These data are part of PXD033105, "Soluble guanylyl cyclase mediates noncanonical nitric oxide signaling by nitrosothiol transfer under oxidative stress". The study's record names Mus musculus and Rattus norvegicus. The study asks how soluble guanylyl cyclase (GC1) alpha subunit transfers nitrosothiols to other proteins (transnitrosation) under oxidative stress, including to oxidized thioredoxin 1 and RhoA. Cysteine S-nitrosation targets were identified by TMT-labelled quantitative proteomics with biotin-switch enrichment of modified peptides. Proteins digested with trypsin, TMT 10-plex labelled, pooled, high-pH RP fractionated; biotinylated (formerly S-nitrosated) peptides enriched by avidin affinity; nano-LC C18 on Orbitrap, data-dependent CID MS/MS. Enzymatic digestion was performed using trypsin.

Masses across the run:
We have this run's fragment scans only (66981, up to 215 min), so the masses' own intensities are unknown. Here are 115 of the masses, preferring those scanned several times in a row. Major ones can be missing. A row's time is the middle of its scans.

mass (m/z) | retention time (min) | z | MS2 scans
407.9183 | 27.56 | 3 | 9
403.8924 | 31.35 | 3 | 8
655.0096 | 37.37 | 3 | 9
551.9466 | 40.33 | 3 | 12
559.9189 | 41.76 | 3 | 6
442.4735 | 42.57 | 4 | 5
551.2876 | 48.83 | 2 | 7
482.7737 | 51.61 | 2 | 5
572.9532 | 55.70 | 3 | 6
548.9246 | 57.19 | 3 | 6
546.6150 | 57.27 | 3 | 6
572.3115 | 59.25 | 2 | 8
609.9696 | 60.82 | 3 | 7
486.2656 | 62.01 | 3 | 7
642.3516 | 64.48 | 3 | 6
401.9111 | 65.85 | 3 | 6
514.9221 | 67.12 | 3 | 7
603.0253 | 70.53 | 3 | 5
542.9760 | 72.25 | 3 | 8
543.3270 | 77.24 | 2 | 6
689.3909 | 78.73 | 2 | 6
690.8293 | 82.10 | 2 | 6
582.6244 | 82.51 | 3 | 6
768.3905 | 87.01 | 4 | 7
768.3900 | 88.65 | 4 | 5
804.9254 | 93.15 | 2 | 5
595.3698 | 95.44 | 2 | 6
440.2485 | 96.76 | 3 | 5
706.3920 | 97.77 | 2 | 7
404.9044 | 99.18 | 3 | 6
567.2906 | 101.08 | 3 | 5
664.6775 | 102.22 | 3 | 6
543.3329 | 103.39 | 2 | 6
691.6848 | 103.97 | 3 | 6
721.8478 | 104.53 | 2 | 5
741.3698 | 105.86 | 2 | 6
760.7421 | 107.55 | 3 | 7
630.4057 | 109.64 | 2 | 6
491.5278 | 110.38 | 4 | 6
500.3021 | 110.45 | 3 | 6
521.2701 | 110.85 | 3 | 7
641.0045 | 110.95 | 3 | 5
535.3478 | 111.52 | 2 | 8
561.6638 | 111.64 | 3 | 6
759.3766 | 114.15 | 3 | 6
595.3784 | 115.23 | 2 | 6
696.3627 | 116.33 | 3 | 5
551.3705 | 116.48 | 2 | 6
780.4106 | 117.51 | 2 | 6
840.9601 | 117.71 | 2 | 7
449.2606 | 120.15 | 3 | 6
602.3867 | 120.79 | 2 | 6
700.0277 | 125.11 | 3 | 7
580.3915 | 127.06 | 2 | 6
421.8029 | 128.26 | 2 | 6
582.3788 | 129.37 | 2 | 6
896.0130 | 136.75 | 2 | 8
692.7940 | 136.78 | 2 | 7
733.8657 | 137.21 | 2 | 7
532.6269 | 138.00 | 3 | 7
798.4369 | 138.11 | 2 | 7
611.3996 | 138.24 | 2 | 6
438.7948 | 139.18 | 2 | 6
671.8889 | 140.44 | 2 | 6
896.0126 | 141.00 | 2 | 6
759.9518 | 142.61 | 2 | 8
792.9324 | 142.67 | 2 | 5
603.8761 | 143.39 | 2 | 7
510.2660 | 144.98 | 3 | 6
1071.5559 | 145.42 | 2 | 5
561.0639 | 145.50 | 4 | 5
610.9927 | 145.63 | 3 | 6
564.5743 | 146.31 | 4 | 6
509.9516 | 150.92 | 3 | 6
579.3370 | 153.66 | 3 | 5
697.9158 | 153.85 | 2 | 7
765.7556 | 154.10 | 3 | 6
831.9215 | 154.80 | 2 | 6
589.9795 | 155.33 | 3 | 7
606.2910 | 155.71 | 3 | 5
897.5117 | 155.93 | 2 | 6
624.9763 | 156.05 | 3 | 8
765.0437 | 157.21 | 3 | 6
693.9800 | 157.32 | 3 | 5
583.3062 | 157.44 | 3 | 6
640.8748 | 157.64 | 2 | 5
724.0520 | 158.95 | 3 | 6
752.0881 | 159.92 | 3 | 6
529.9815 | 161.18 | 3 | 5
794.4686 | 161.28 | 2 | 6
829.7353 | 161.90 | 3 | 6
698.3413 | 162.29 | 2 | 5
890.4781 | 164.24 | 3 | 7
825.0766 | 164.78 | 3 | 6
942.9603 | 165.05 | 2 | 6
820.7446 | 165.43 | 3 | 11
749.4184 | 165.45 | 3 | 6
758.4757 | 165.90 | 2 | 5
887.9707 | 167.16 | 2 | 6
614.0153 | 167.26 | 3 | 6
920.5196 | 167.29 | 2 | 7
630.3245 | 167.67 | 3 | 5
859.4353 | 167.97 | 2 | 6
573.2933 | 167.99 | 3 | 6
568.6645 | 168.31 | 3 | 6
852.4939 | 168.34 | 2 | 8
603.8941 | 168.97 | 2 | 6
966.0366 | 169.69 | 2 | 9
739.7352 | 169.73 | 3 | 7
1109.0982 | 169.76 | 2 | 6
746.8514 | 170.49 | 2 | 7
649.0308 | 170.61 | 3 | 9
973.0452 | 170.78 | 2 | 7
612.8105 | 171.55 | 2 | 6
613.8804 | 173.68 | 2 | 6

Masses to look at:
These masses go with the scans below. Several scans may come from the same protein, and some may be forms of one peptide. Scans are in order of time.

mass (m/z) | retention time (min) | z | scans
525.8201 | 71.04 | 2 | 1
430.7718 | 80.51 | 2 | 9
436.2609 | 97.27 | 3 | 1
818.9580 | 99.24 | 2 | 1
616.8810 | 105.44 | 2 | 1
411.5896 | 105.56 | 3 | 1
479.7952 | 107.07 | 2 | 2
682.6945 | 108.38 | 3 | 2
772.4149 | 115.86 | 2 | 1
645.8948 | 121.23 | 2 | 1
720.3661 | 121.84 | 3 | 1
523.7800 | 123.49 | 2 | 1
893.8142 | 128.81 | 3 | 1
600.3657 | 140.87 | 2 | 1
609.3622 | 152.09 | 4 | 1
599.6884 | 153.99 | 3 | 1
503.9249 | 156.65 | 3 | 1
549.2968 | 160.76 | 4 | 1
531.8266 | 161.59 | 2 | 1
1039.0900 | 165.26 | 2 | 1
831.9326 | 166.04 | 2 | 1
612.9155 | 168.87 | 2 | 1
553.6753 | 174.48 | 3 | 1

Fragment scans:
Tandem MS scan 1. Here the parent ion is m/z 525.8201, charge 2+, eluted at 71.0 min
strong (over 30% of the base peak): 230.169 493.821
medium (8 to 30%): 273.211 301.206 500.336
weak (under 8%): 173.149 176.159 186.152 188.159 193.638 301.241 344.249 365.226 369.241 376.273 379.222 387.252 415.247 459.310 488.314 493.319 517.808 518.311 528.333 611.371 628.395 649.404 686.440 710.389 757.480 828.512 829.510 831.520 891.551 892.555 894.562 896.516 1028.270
Possible peptides: unknown

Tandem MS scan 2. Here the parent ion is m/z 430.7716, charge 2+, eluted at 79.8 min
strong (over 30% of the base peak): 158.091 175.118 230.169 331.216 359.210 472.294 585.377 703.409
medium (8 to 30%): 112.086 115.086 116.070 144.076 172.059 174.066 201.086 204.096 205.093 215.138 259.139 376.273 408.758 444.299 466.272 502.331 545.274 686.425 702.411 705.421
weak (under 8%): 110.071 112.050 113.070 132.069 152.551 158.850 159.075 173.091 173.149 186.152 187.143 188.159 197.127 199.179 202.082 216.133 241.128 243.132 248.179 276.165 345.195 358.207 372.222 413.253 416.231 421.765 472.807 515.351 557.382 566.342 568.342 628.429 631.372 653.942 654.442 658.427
Possible peptides: unknown

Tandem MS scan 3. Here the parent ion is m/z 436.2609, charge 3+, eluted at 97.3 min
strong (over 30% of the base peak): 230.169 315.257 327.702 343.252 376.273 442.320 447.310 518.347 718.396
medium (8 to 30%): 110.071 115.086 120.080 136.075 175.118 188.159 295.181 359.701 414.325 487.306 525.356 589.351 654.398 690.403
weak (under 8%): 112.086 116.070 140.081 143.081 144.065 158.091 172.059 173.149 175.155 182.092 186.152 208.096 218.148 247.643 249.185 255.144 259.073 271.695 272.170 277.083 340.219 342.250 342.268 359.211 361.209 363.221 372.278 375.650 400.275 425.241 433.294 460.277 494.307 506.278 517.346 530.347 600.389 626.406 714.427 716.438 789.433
Possible peptides:
- (+229.16)-IVM(+15.99)EAAAK(+229.16), probability 99%
Matched peaks:
115.086,AA-CO internal
143.081,AA internal
230.169,whole tag
259.073,M(+15.99)E-H2O internal
277.083,M(+15.99)E internal
315.257,a1
343.252,b1
376.273,y1
414.325,a2
442.320,b2
447.310,y2
518.347,y3
525.356,b3-CH4SO
589.351,b3
654.398,b4-CH4SO
690.403,a4
718.396,b4
789.433,b5

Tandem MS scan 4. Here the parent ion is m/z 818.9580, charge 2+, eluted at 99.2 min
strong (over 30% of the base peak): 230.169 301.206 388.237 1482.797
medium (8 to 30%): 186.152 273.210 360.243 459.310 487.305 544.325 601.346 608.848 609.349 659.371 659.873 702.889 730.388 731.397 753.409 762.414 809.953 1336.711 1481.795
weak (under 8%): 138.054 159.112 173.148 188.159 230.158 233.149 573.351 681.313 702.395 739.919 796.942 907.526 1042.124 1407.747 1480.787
Possible peptides:
- (+229.16)-ASVNEK(+229.16)ETSTL, probability 99%
Matched peaks:
230.169,whole tag
233.149,y2
273.210,a1
301.206,b1
360.243,a2
388.237,b2
459.310,a3
487.305,b3
544.325,b6++
573.351,a4
601.346,b4
608.848,b7++
609.349,b7++ isotope
659.371,b8++
659.873,b8++ isotope
702.395,a5
702.889,b9++
730.388,b5
753.409,b10++
809.953,parent-H2O++
907.526,y6
1336.711,y10

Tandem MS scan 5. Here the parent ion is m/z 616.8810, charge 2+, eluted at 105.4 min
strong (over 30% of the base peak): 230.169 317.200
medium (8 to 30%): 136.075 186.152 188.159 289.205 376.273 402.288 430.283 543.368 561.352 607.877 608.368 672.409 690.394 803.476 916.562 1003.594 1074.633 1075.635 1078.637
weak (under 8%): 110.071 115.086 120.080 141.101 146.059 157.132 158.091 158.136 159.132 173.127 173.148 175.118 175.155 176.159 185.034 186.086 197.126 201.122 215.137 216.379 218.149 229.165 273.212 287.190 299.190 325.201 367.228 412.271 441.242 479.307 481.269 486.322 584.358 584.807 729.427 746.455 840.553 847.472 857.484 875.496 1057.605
Possible peptides:
- (+229.16)-SLLEGQK(+229.16), probability 99%
Matched peaks:
158.091,GQ-CO internal
186.086,GQ internal
230.169,whole tag
289.205,a1
317.200,b1
376.273,y1
402.288,a2
412.271,b2-H2O
430.283,b2
486.322,y2-H2O
543.368,b3
561.352,y3
607.877,parent-H2O++
608.368,parent-NH3++
672.409,b4
690.394,y4
729.427,b5
803.476,y5
857.484,b6
916.562,y6

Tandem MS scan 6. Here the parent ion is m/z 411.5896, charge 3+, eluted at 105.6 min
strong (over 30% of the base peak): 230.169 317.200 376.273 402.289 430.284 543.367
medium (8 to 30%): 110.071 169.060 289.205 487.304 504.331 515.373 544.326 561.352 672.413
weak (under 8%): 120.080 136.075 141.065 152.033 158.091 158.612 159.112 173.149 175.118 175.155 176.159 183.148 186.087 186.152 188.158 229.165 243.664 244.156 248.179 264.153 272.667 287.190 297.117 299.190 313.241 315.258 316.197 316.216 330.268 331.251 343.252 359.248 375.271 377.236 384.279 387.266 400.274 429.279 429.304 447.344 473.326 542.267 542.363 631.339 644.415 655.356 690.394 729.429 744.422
The same neutral mass as scan 5, at another charge and at about the same time. Shared peaks include that scan's b1, b2, b3, b4, b5, y1, y3 and y4.
Possible peptides:
- (+229.16)-SLLEGQK(+229.16), probability 99%
Matched peaks:
158.091,GQ-CO internal
186.087,GQ internal
230.169,whole tag
244.156,y2-NH3++
272.667,y3-NH3++
289.205,a1
317.200,b1
359.248,y1-NH3
376.273,y1
402.289,a2
430.284,b2
487.304,y2-NH3
504.331,y2
515.373,a3
543.367,b3
544.326,y3-NH3
561.352,y3
644.415,a4
672.413,b4
690.394,y4
729.429,b5

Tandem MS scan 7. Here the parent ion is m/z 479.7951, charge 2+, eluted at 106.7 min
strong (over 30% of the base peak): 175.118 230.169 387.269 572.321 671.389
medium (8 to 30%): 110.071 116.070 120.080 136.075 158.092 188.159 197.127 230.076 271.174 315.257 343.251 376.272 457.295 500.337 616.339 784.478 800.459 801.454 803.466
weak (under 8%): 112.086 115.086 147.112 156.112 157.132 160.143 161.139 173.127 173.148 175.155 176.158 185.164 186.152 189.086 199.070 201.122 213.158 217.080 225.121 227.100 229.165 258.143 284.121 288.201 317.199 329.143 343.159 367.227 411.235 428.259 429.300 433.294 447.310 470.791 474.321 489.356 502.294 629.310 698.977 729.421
Possible peptides:
- (+229.16)-AVGDVLR, probability 75%
Matched peaks:
112.086,imm(R-NH3)
158.092,y1-NH3
175.118,y1
185.164,VL-CO internal
213.158,VL internal
230.169,whole tag
271.174,y2-NH3
288.201,y2
387.269,y3
429.300,a3
457.295,b3
470.791,parent-H2O++
502.294,y4
572.321,b4
671.389,b5
784.478,b6

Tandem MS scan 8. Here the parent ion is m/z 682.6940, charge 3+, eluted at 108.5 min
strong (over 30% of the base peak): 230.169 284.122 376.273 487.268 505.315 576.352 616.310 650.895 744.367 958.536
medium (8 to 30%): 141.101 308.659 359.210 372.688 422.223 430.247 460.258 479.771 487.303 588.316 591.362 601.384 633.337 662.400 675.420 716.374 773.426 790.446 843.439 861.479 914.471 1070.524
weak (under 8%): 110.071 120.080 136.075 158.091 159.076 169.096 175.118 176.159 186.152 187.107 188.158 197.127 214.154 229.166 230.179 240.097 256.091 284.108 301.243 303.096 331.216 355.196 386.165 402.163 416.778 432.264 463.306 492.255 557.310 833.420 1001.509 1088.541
Possible peptides:
- (+229.16)-EAGEQVASSPADVAEK(+229.16), probability 99%
Matched peaks:
141.101,PA-CO internal
159.076,AS internal
169.096,PA internal
230.169,whole tag
284.122,PAD internal
331.216,a1
359.210,b1
376.273,y1
386.165,AGEQ internal
430.247,b2
479.771,y7++
487.268,b3
487.303,y2-H2O
505.315,y2
576.352,y3
588.316,a4
616.310,b4
675.420,y4
716.374,a5
744.367,b5
773.426,y5-NH3
790.446,y5
843.439,b6
861.479,y6
914.471,b7
958.536,y7
1001.509,b8
1070.524,b9-H2O
1088.541,b9

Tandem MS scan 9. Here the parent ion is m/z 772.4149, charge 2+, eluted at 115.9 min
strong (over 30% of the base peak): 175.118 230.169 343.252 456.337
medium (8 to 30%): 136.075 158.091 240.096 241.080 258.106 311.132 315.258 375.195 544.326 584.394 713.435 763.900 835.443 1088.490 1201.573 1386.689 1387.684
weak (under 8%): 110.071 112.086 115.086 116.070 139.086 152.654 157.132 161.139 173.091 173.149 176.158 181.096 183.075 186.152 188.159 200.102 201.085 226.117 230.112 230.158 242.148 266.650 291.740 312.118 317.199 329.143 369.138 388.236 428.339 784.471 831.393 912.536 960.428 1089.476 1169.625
Possible peptides:
- (+229.16)-LIQEAQQEAER, probability 99%
Matched peaks:
112.086,imm(R-NH3)
158.091,y1-NH3
173.091,EA-CO internal
175.118,y1
183.075,EA-H2O internal
200.102,AQ internal
201.085,EA internal
230.112,QE-CO internal
230.169,whole tag
240.096,QE-H2O internal
242.148,IQ internal
258.106,QE internal
311.132,QEA-H2O internal
315.258,a1
329.143,QEA internal
343.252,b1
375.195,y3
428.339,a2
456.337,b2
584.394,b3
713.435,b4
763.900,parent-NH3++
784.471,b5
831.393,y7
912.536,b6
960.428,y8
1088.490,y9
1169.625,b8
1201.573,y10

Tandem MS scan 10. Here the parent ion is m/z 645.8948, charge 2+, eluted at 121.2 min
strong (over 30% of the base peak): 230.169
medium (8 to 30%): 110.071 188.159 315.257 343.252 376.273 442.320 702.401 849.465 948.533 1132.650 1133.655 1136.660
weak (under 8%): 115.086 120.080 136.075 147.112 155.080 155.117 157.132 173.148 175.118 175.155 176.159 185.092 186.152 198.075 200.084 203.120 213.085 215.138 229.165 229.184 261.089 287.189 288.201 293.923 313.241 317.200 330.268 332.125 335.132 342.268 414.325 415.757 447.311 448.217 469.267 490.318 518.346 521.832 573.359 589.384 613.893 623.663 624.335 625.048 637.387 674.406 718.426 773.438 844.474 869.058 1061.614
Relative to scan 3, this peptide measures about 15.99 Da lighter. Recurring here: scan 3's b1, b2, y1, y2 and y3. Shifted by that mass: that scan's b3 to 573.359, b4 to 702.401, b5 to 773.438.
Possible peptides:
- (+229.16)-IVMEAAAK(+229.16), probability 99%
Matched peaks:
230.169,whole tag
315.257,a1
332.125,MEA internal
343.252,b1
376.273,y1
414.325,a2
442.320,b2
447.311,y2
518.346,y3
573.359,b3
589.384,y4
674.406,a4
702.401,b4
718.426,y5
773.438,b5
844.474,b6
849.465,y6
948.533,y7

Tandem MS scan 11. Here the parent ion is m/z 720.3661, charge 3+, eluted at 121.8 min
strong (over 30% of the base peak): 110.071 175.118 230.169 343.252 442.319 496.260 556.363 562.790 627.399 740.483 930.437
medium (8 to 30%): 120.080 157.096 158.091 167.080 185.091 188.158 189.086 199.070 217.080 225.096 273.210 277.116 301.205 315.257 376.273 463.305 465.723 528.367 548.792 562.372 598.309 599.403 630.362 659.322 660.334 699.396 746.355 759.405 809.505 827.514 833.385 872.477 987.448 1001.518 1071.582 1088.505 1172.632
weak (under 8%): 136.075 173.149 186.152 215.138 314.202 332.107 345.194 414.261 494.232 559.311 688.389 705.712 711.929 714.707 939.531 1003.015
Possible peptides:
- (+229.16)-LVNALSEDTGPSSYPSHR, probability 99%
Matched peaks:
110.071,imm(H)
136.075,imm(Y)
157.096,PS-CO internal
158.091,y1-NH3
167.080,PS-H2O internal
175.118,y1
185.091,PS internal
189.086,SE-CO internal
199.070,SE-H2O internal
217.080,SE internal
225.096,SH internal
230.169,whole tag
315.257,a1
332.107,SED internal
343.252,b1
442.319,b2
465.723,y8++
494.232,y9++
496.260,y4
528.367,a3
556.363,b3
599.403,a4
627.399,b4
659.322,y5
740.483,b5
746.355,y6
809.505,b6-H2O
827.514,b6
833.385,y7
930.437,y8
939.531,b7-NH3
1071.582,b8
1088.505,y10
1172.632,b9

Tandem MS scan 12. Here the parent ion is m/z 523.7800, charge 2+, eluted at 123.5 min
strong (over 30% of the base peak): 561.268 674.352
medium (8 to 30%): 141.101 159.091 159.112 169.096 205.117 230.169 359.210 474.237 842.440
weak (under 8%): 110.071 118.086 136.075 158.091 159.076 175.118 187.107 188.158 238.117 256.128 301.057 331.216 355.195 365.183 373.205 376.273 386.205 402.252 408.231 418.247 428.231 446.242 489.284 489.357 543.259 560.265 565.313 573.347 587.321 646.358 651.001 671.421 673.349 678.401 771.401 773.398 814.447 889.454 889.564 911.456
Possible peptides:
- (+229.16)-ESDIPASV, probability 99%
Matched peaks:
118.086,y1
141.101,PA-CO internal
159.076,AS internal
169.096,PA internal
187.107,y2-H2O
205.117,y2
230.169,whole tag
238.117,PAS-H2O internal
256.128,PAS internal
331.216,a1
355.195,y4-H2O
359.210,b1
373.205,y4
418.247,a2
428.231,b2-H2O
446.242,b2
543.259,b3-H2O
561.268,b3
646.358,a4
674.352,b4
771.401,b5
814.447,a6
842.440,b6
911.456,b7-H2O

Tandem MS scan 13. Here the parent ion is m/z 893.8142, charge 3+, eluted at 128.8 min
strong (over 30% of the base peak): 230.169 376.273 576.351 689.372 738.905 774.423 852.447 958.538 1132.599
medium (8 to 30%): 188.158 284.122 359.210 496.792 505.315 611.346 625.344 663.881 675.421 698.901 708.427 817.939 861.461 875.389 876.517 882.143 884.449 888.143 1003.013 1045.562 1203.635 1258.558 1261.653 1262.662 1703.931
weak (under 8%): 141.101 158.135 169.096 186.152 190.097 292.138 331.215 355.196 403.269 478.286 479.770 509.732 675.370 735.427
Compared with scan 8, this peptide measures about 633.36 Da heavier. The peaks in common include that scan's b1, y1, y2, y3, y4, y7 and y7++.
Possible peptides:
- (+229.16)-EFK(+229.16)EAGEQVASSPADVAEK(+229.16), probability 99%
Matched peaks:
141.101,PA-CO internal
169.096,PA internal
230.169,whole tag
284.122,PAD internal
331.215,a1
359.210,b1
376.273,y1
478.286,a2
479.770,y7++
496.792,b4++
505.315,y2
576.351,y3
625.344,b7++
675.421,y4
689.372,b8++
738.905,b9++
774.423,b10++
817.939,b11++
852.447,b12-H2O++
861.461,b12++
888.143,parent-NH3+++
958.538,y7
1003.013,b15++
1045.562,y8
1132.599,y9
1203.635,y10

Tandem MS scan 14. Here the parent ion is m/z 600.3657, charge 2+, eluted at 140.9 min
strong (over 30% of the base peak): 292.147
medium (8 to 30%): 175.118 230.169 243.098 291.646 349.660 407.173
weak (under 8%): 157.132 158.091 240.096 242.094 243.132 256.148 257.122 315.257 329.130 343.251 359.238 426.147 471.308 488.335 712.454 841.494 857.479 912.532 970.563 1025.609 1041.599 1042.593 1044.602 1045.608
Possible peptides:
- (+229.16)-LQQLEALR, probability 85%
Matched peaks:
158.091,y1-NH3
175.118,y1
230.169,whole tag
315.257,a1
343.251,b1
359.238,y3
471.308,b2
712.454,b4
841.494,b5
857.479,y7
912.532,b6
1025.609,b7

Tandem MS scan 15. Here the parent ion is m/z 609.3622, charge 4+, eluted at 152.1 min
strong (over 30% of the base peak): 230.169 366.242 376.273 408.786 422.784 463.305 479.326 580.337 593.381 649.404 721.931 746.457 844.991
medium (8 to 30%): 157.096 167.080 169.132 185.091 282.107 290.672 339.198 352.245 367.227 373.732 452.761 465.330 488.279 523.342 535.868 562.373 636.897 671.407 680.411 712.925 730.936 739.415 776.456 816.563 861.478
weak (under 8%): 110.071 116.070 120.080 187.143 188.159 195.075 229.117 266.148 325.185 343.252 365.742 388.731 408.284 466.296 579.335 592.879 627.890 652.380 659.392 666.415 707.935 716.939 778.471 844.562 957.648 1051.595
Possible peptides:
- (+229.16)-K(+229.16)GSLLIDSSTIDPSVSK(+229.16), probability 99%
Matched peaks:
157.096,PS-CO internal
167.080,PS-H2O internal
185.091,PS internal
229.117,ID internal
230.169,whole tag
366.242,b3++
373.732,y5++
376.273,y1
422.784,b4++
463.305,y2
479.326,b5++
535.868,b6++
562.373,y3
593.381,b7++
627.890,b8-H2O++
636.897,b8++
649.404,y4
671.407,b9-H2O++
680.411,b9++
721.931,b10-H2O++
730.936,b10++
746.457,y5
778.471,b11-H2O++
816.563,a4
844.562,b4
844.991,b12++
861.478,y6
957.648,b5

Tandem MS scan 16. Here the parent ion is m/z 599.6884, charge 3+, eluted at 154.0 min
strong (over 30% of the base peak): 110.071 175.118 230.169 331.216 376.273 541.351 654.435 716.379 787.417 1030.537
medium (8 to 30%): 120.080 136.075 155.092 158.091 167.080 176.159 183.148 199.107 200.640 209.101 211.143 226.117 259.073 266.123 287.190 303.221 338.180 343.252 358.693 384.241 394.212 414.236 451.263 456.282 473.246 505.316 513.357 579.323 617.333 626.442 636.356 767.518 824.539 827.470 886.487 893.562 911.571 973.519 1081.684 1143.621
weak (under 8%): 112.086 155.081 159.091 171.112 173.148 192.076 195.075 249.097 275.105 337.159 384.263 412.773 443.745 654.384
Possible peptides:
- (+229.16)-TPILLGSVAHQIYR, probability 99%
Matched peaks:
110.071,imm(H)
112.086,imm(R-NH3)
136.075,imm(Y)
158.091,y1-NH3
171.112,LG internal
175.118,y1
183.148,PI-CO internal
209.101,AH internal
211.143,PI internal
230.169,whole tag
266.123,HQ internal
303.221,a1
331.216,b1
337.159,AHQ internal
338.180,y2
358.693,y5++
394.212,y6++
443.745,y7++
451.263,y3
513.357,a3
541.351,b3
579.323,y4
626.442,a4
654.435,b4
716.379,y5
767.518,b5
787.417,y6
824.539,b6
886.487,y7
893.562,b7-H2O
911.571,b7
973.519,y8
1030.537,y9
1081.684,b9
1143.621,y10

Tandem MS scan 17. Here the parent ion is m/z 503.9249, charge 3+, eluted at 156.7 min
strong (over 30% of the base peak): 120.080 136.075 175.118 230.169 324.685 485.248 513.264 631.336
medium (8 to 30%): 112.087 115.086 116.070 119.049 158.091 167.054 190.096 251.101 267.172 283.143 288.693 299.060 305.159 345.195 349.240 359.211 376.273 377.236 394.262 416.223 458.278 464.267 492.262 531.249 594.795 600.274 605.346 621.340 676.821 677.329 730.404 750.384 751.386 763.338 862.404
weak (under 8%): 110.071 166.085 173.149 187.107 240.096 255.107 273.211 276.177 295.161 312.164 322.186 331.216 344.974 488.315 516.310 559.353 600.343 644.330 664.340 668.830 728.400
Possible peptides:
- (+229.16)-FRDVYDYFR, probability 99%
Matched peaks:
112.087,imm(R-NH3)
120.080,imm(F)
136.075,imm(Y)
158.091,y1-NH3
175.118,y1
230.169,whole tag
267.172,b2++
305.159,y2-NH3
322.186,y2
324.685,b3++
349.240,a1
377.236,b1
485.248,y3
513.264,b6++
516.310,b2-NH3
594.795,b7++
600.274,y4
631.336,b3-NH3
730.404,b4-NH3
763.338,y5
862.404,y6

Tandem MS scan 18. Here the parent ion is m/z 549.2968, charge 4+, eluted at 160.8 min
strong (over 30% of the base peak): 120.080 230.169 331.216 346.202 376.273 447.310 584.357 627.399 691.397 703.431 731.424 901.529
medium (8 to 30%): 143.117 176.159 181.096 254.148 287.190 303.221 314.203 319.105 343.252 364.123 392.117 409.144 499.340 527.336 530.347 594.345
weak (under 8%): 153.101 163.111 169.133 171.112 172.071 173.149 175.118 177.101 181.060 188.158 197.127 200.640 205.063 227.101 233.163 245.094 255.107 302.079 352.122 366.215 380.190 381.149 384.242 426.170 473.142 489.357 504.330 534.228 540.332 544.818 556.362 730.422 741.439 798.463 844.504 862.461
Possible peptides:
- (+229.16)-TPVGFIGLGNM(+15.99)GNPM(+15.99)AK(+229.16), probability 99%
Matched peaks:
120.080,imm(F)
143.117,IG-CO internal
169.133,PV-CO internal
171.112,IG internal
172.071,GN internal
197.127,PV internal
205.063,M(+15.99)G internal
230.169,whole tag
245.094,PM(+15.99) internal
254.148,PVG internal
303.221,a1
314.203,y4-CH4SO++
319.105,GNM(+15.99) internal
331.216,b1
346.202,y4++
376.273,y1
447.310,y2
499.340,a3
527.336,b3
530.347,y3-CH4SO
556.362,a4
584.357,b4
594.345,y3
627.399,y4-CH4SO
691.397,y4
703.431,a5
731.424,b5
741.439,y5-CH4SO
798.463,y6-CH4SO
844.504,b6
862.461,y6
901.529,b7

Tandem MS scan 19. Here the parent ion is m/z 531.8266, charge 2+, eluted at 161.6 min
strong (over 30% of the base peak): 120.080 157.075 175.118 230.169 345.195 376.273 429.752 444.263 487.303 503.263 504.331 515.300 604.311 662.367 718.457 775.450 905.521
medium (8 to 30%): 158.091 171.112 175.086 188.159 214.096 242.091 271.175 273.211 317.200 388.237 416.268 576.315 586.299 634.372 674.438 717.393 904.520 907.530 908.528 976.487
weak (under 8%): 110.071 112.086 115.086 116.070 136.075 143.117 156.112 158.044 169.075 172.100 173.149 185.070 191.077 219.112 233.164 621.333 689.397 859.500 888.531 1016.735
Possible peptides:
- (+229.16)-DVAFLLR, probability 98%
Matched peaks:
112.086,imm(R-NH3)
120.080,imm(F)
158.091,y1-NH3
175.118,y1
230.169,whole tag
271.175,y2-NH3
317.200,a1
345.195,b1
416.268,a2
444.263,b2
487.303,a3
515.300,b3
634.372,a4
662.367,b4
718.457,y6
775.450,b5
888.531,b6

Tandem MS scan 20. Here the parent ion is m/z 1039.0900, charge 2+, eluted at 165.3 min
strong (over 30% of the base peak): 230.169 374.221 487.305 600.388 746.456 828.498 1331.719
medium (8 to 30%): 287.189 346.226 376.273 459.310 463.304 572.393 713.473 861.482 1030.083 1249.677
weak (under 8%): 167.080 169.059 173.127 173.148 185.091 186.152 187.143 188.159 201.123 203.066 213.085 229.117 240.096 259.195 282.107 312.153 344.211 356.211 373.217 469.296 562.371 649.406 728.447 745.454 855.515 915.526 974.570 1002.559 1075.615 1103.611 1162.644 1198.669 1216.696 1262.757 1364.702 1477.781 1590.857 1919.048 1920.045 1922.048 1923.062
Relative to scan 15, this peptide measures about 357.25 Da lighter. Shared peaks include scan 15's y1, y2, y3, y4, y5 and y6. Moved by the same mass: that scan's b4 to 487.305 (b3 here), b5 to 600.388 (b4 here).
Possible peptides:
- (+229.16)-GSLLIDSSTIDPSVSK(+229.16), probability 99%
Matched peaks:
167.080,PS-H2O internal
173.127,SL-CO internal
185.091,PS internal
201.123,SL internal
203.066,DS internal
213.085,DP internal
229.117,ID internal
230.169,whole tag
259.195,a1
287.189,b1
346.226,a2
356.211,b2-H2O
374.221,b2
376.273,y1
459.310,a3
463.304,y2
469.296,b3-H2O
487.305,b3
562.371,y3
572.393,a4
600.388,b4
649.406,y4
713.473,b5
728.447,y5-H2O
746.456,y5
828.498,b6
861.482,y6
915.526,b7
974.570,y7
1002.559,b8
1030.083,parent-H2O++
1075.615,y8
1103.611,b9
1162.644,y9
1198.669,b10-H2O
1216.696,b10
1249.677,y10
1331.719,b11
1364.702,y11
1477.781,y12
1590.857,y13

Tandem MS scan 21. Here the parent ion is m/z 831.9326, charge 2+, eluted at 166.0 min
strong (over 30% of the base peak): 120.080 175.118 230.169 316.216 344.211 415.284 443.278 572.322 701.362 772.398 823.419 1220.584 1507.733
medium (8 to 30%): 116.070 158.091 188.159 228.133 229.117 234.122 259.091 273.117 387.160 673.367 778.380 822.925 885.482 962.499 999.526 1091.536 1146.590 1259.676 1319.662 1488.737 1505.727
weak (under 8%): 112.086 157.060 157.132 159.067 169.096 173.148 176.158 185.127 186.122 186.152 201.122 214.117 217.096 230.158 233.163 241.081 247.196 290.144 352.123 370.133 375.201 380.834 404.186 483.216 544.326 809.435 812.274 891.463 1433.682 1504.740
Possible peptides:
- (+229.16)-NVEEAINFINDR, probability 99%
Matched peaks:
112.086,imm(R-NH3)
120.080,imm(F)
157.132,AI-CO internal
158.091,y1-NH3
175.118,y1
185.127,AI internal
201.122,VE-CO internal
228.133,IN internal
229.117,VE internal
230.169,whole tag
241.081,EE-H2O internal
259.091,EE internal
273.117,y2-NH3
290.144,y2
316.216,a1
344.211,b1
375.201,INF internal
387.160,y3-NH3
404.186,y3
415.284,a2
443.278,b2
544.326,a3
572.322,b3
673.367,a4
701.362,b4
772.398,b5
778.380,y6
822.925,parent-H2O++
823.419,parent-NH3++
885.482,b6
891.463,y7
962.499,y8
999.526,b7
1091.536,y9
1146.590,b8
1220.584,y10
1259.676,b9
1319.662,y11
1488.737,b11

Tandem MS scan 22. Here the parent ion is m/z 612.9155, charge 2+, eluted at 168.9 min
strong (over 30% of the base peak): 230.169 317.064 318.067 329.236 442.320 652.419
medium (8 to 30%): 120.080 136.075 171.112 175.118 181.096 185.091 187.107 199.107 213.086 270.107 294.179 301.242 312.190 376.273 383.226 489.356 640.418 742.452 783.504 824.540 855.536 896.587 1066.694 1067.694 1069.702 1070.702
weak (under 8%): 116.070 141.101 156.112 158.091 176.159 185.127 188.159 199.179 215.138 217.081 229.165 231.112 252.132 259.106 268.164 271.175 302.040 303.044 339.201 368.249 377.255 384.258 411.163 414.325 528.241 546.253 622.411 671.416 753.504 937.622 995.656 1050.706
Possible peptides:
- (+229.16)-VIPTLALLR, probability 99%
Matched peaks:
158.091,y1-NH3
175.118,y1
230.169,whole tag
271.175,y2-NH3
294.179,IPT-H2O internal
301.242,a1
312.190,IPT internal
329.236,b1
383.226,PTLA internal
384.258,y3-NH3
414.325,a2
442.320,b2
622.411,b4-H2O
640.418,b4
753.504,b5
783.504,y7
824.540,b6
896.587,y8
937.622,b7
1050.706,b8

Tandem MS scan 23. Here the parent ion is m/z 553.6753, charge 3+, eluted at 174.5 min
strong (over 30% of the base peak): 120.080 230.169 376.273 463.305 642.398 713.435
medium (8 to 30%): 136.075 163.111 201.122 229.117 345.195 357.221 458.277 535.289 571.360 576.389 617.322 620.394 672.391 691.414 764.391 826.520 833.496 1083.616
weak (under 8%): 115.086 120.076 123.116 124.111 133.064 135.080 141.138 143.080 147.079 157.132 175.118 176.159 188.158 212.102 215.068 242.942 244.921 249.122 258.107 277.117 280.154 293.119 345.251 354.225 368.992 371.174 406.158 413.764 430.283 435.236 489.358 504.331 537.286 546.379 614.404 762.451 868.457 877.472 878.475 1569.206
Possible peptides:
- (+229.16)-DILAAIAADLSK(+229.16), probability 90%
Matched peaks:
115.086,AA-CO internal
143.080,AA internal
201.122,LS internal
229.117,DL internal
230.169,whole tag
258.107,AAD internal
345.195,b1
376.273,y1
430.283,a2
458.277,b2
463.305,y2
571.360,b3
576.389,y3
614.404,a4
642.398,b4
691.414,y4
713.435,b5
762.451,y5
826.520,b6
1083.616,b9

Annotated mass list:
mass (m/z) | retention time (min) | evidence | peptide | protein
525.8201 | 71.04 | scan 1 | not assigned | -
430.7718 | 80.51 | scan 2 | not assigned | -
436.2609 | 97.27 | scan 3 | (+229.16)-IVM(+15.99)EAAAK(+229.16) | Aldh3a2
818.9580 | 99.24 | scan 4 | (+229.16)-ASVNEK(+229.16)ETSTL | Cmklr1
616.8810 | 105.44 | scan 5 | (+229.16)-SLLEGQK(+229.16) | Aldh3a2
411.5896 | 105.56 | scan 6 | (+229.16)-SLLEGQK(+229.16) | Aldh3a2
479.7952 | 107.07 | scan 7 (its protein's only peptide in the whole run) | (+229.16)-AVGDVLR (uncertain) | Wnt1, if the peptide is right (rests on one peptide)
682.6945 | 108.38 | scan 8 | (+229.16)-EAGEQVASSPADVAEK(+229.16) | Hibadh
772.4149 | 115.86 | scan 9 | (+229.16)-LIQEAQQEAER | Ubap1
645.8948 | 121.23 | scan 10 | (+229.16)-IVMEAAAK(+229.16) | Aldh3a2
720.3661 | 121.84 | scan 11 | (+229.16)-LVNALSEDTGPSSYPSHR | Cmklr1
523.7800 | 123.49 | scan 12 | (+229.16)-ESDIPASV | Fnta
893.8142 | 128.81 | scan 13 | (+229.16)-EFK(+229.16)EAGEQVASSPADVAEK(+229.16) | Hibadh
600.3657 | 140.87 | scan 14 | (+229.16)-LQQLEALR | Aldh3a2
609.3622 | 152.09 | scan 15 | (+229.16)-K(+229.16)GSLLIDSSTIDPSVSK(+229.16) | Hibadh
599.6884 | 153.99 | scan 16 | (+229.16)-TPILLGSVAHQIYR | Hibadh
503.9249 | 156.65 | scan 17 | (+229.16)-FRDVYDYFR | Fnta
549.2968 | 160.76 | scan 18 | (+229.16)-TPVGFIGLGNM(+15.99)GNPM(+15.99)AK(+229.16) | Hibadh
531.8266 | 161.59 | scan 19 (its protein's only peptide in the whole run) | (+229.16)-DVAFLLR | Arsk (rests on one peptide)
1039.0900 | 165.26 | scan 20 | (+229.16)-GSLLIDSSTIDPSVSK(+229.16) | Hibadh
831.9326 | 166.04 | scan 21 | (+229.16)-NVEEAINFINDR | Aldh3a2
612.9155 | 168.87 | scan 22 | (+229.16)-VIPTLALLR | Txndc9
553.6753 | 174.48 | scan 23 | (+229.16)-DILAAIAADLSK(+229.16) | Aldh3a2

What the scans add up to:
- Scans 3, 5, 6, 10, 14, 21 and 23: 5 peptides of Aldehyde dehydrogenase family 3 member A2 (Aldh3a2, P30839, Rattus norvegicus). These scans cover residues 24-31, 40-51, 192-199, 293-299 and 344-355 of its 484 residues.
- Scans 4 and 11: 2 peptides of Chemerin-like receptor 1 (Cmklr1, O35786, Rattus norvegicus). These scans cover residues 333-350 and 362-372 of its 372 residues.
- Scans 8, 13, 15, 16, 18 and 20: 6 peptides of 3-hydroxyisobutyrate dehydrogenase, mitochondrial (Hibadh, P29266, Rattus norvegicus). These scans cover residues 39-55, 76-94, 124-140 and 297-310 of its 335 residues.
- Scans 12 and 17: 2 peptides of Protein farnesyltransferase/geranylgeranyltransferase type-1 subunit alpha (Fnta, Q04631, Rattus norvegicus). These scans cover residues 96-104 and 370-377 of its 377 residues.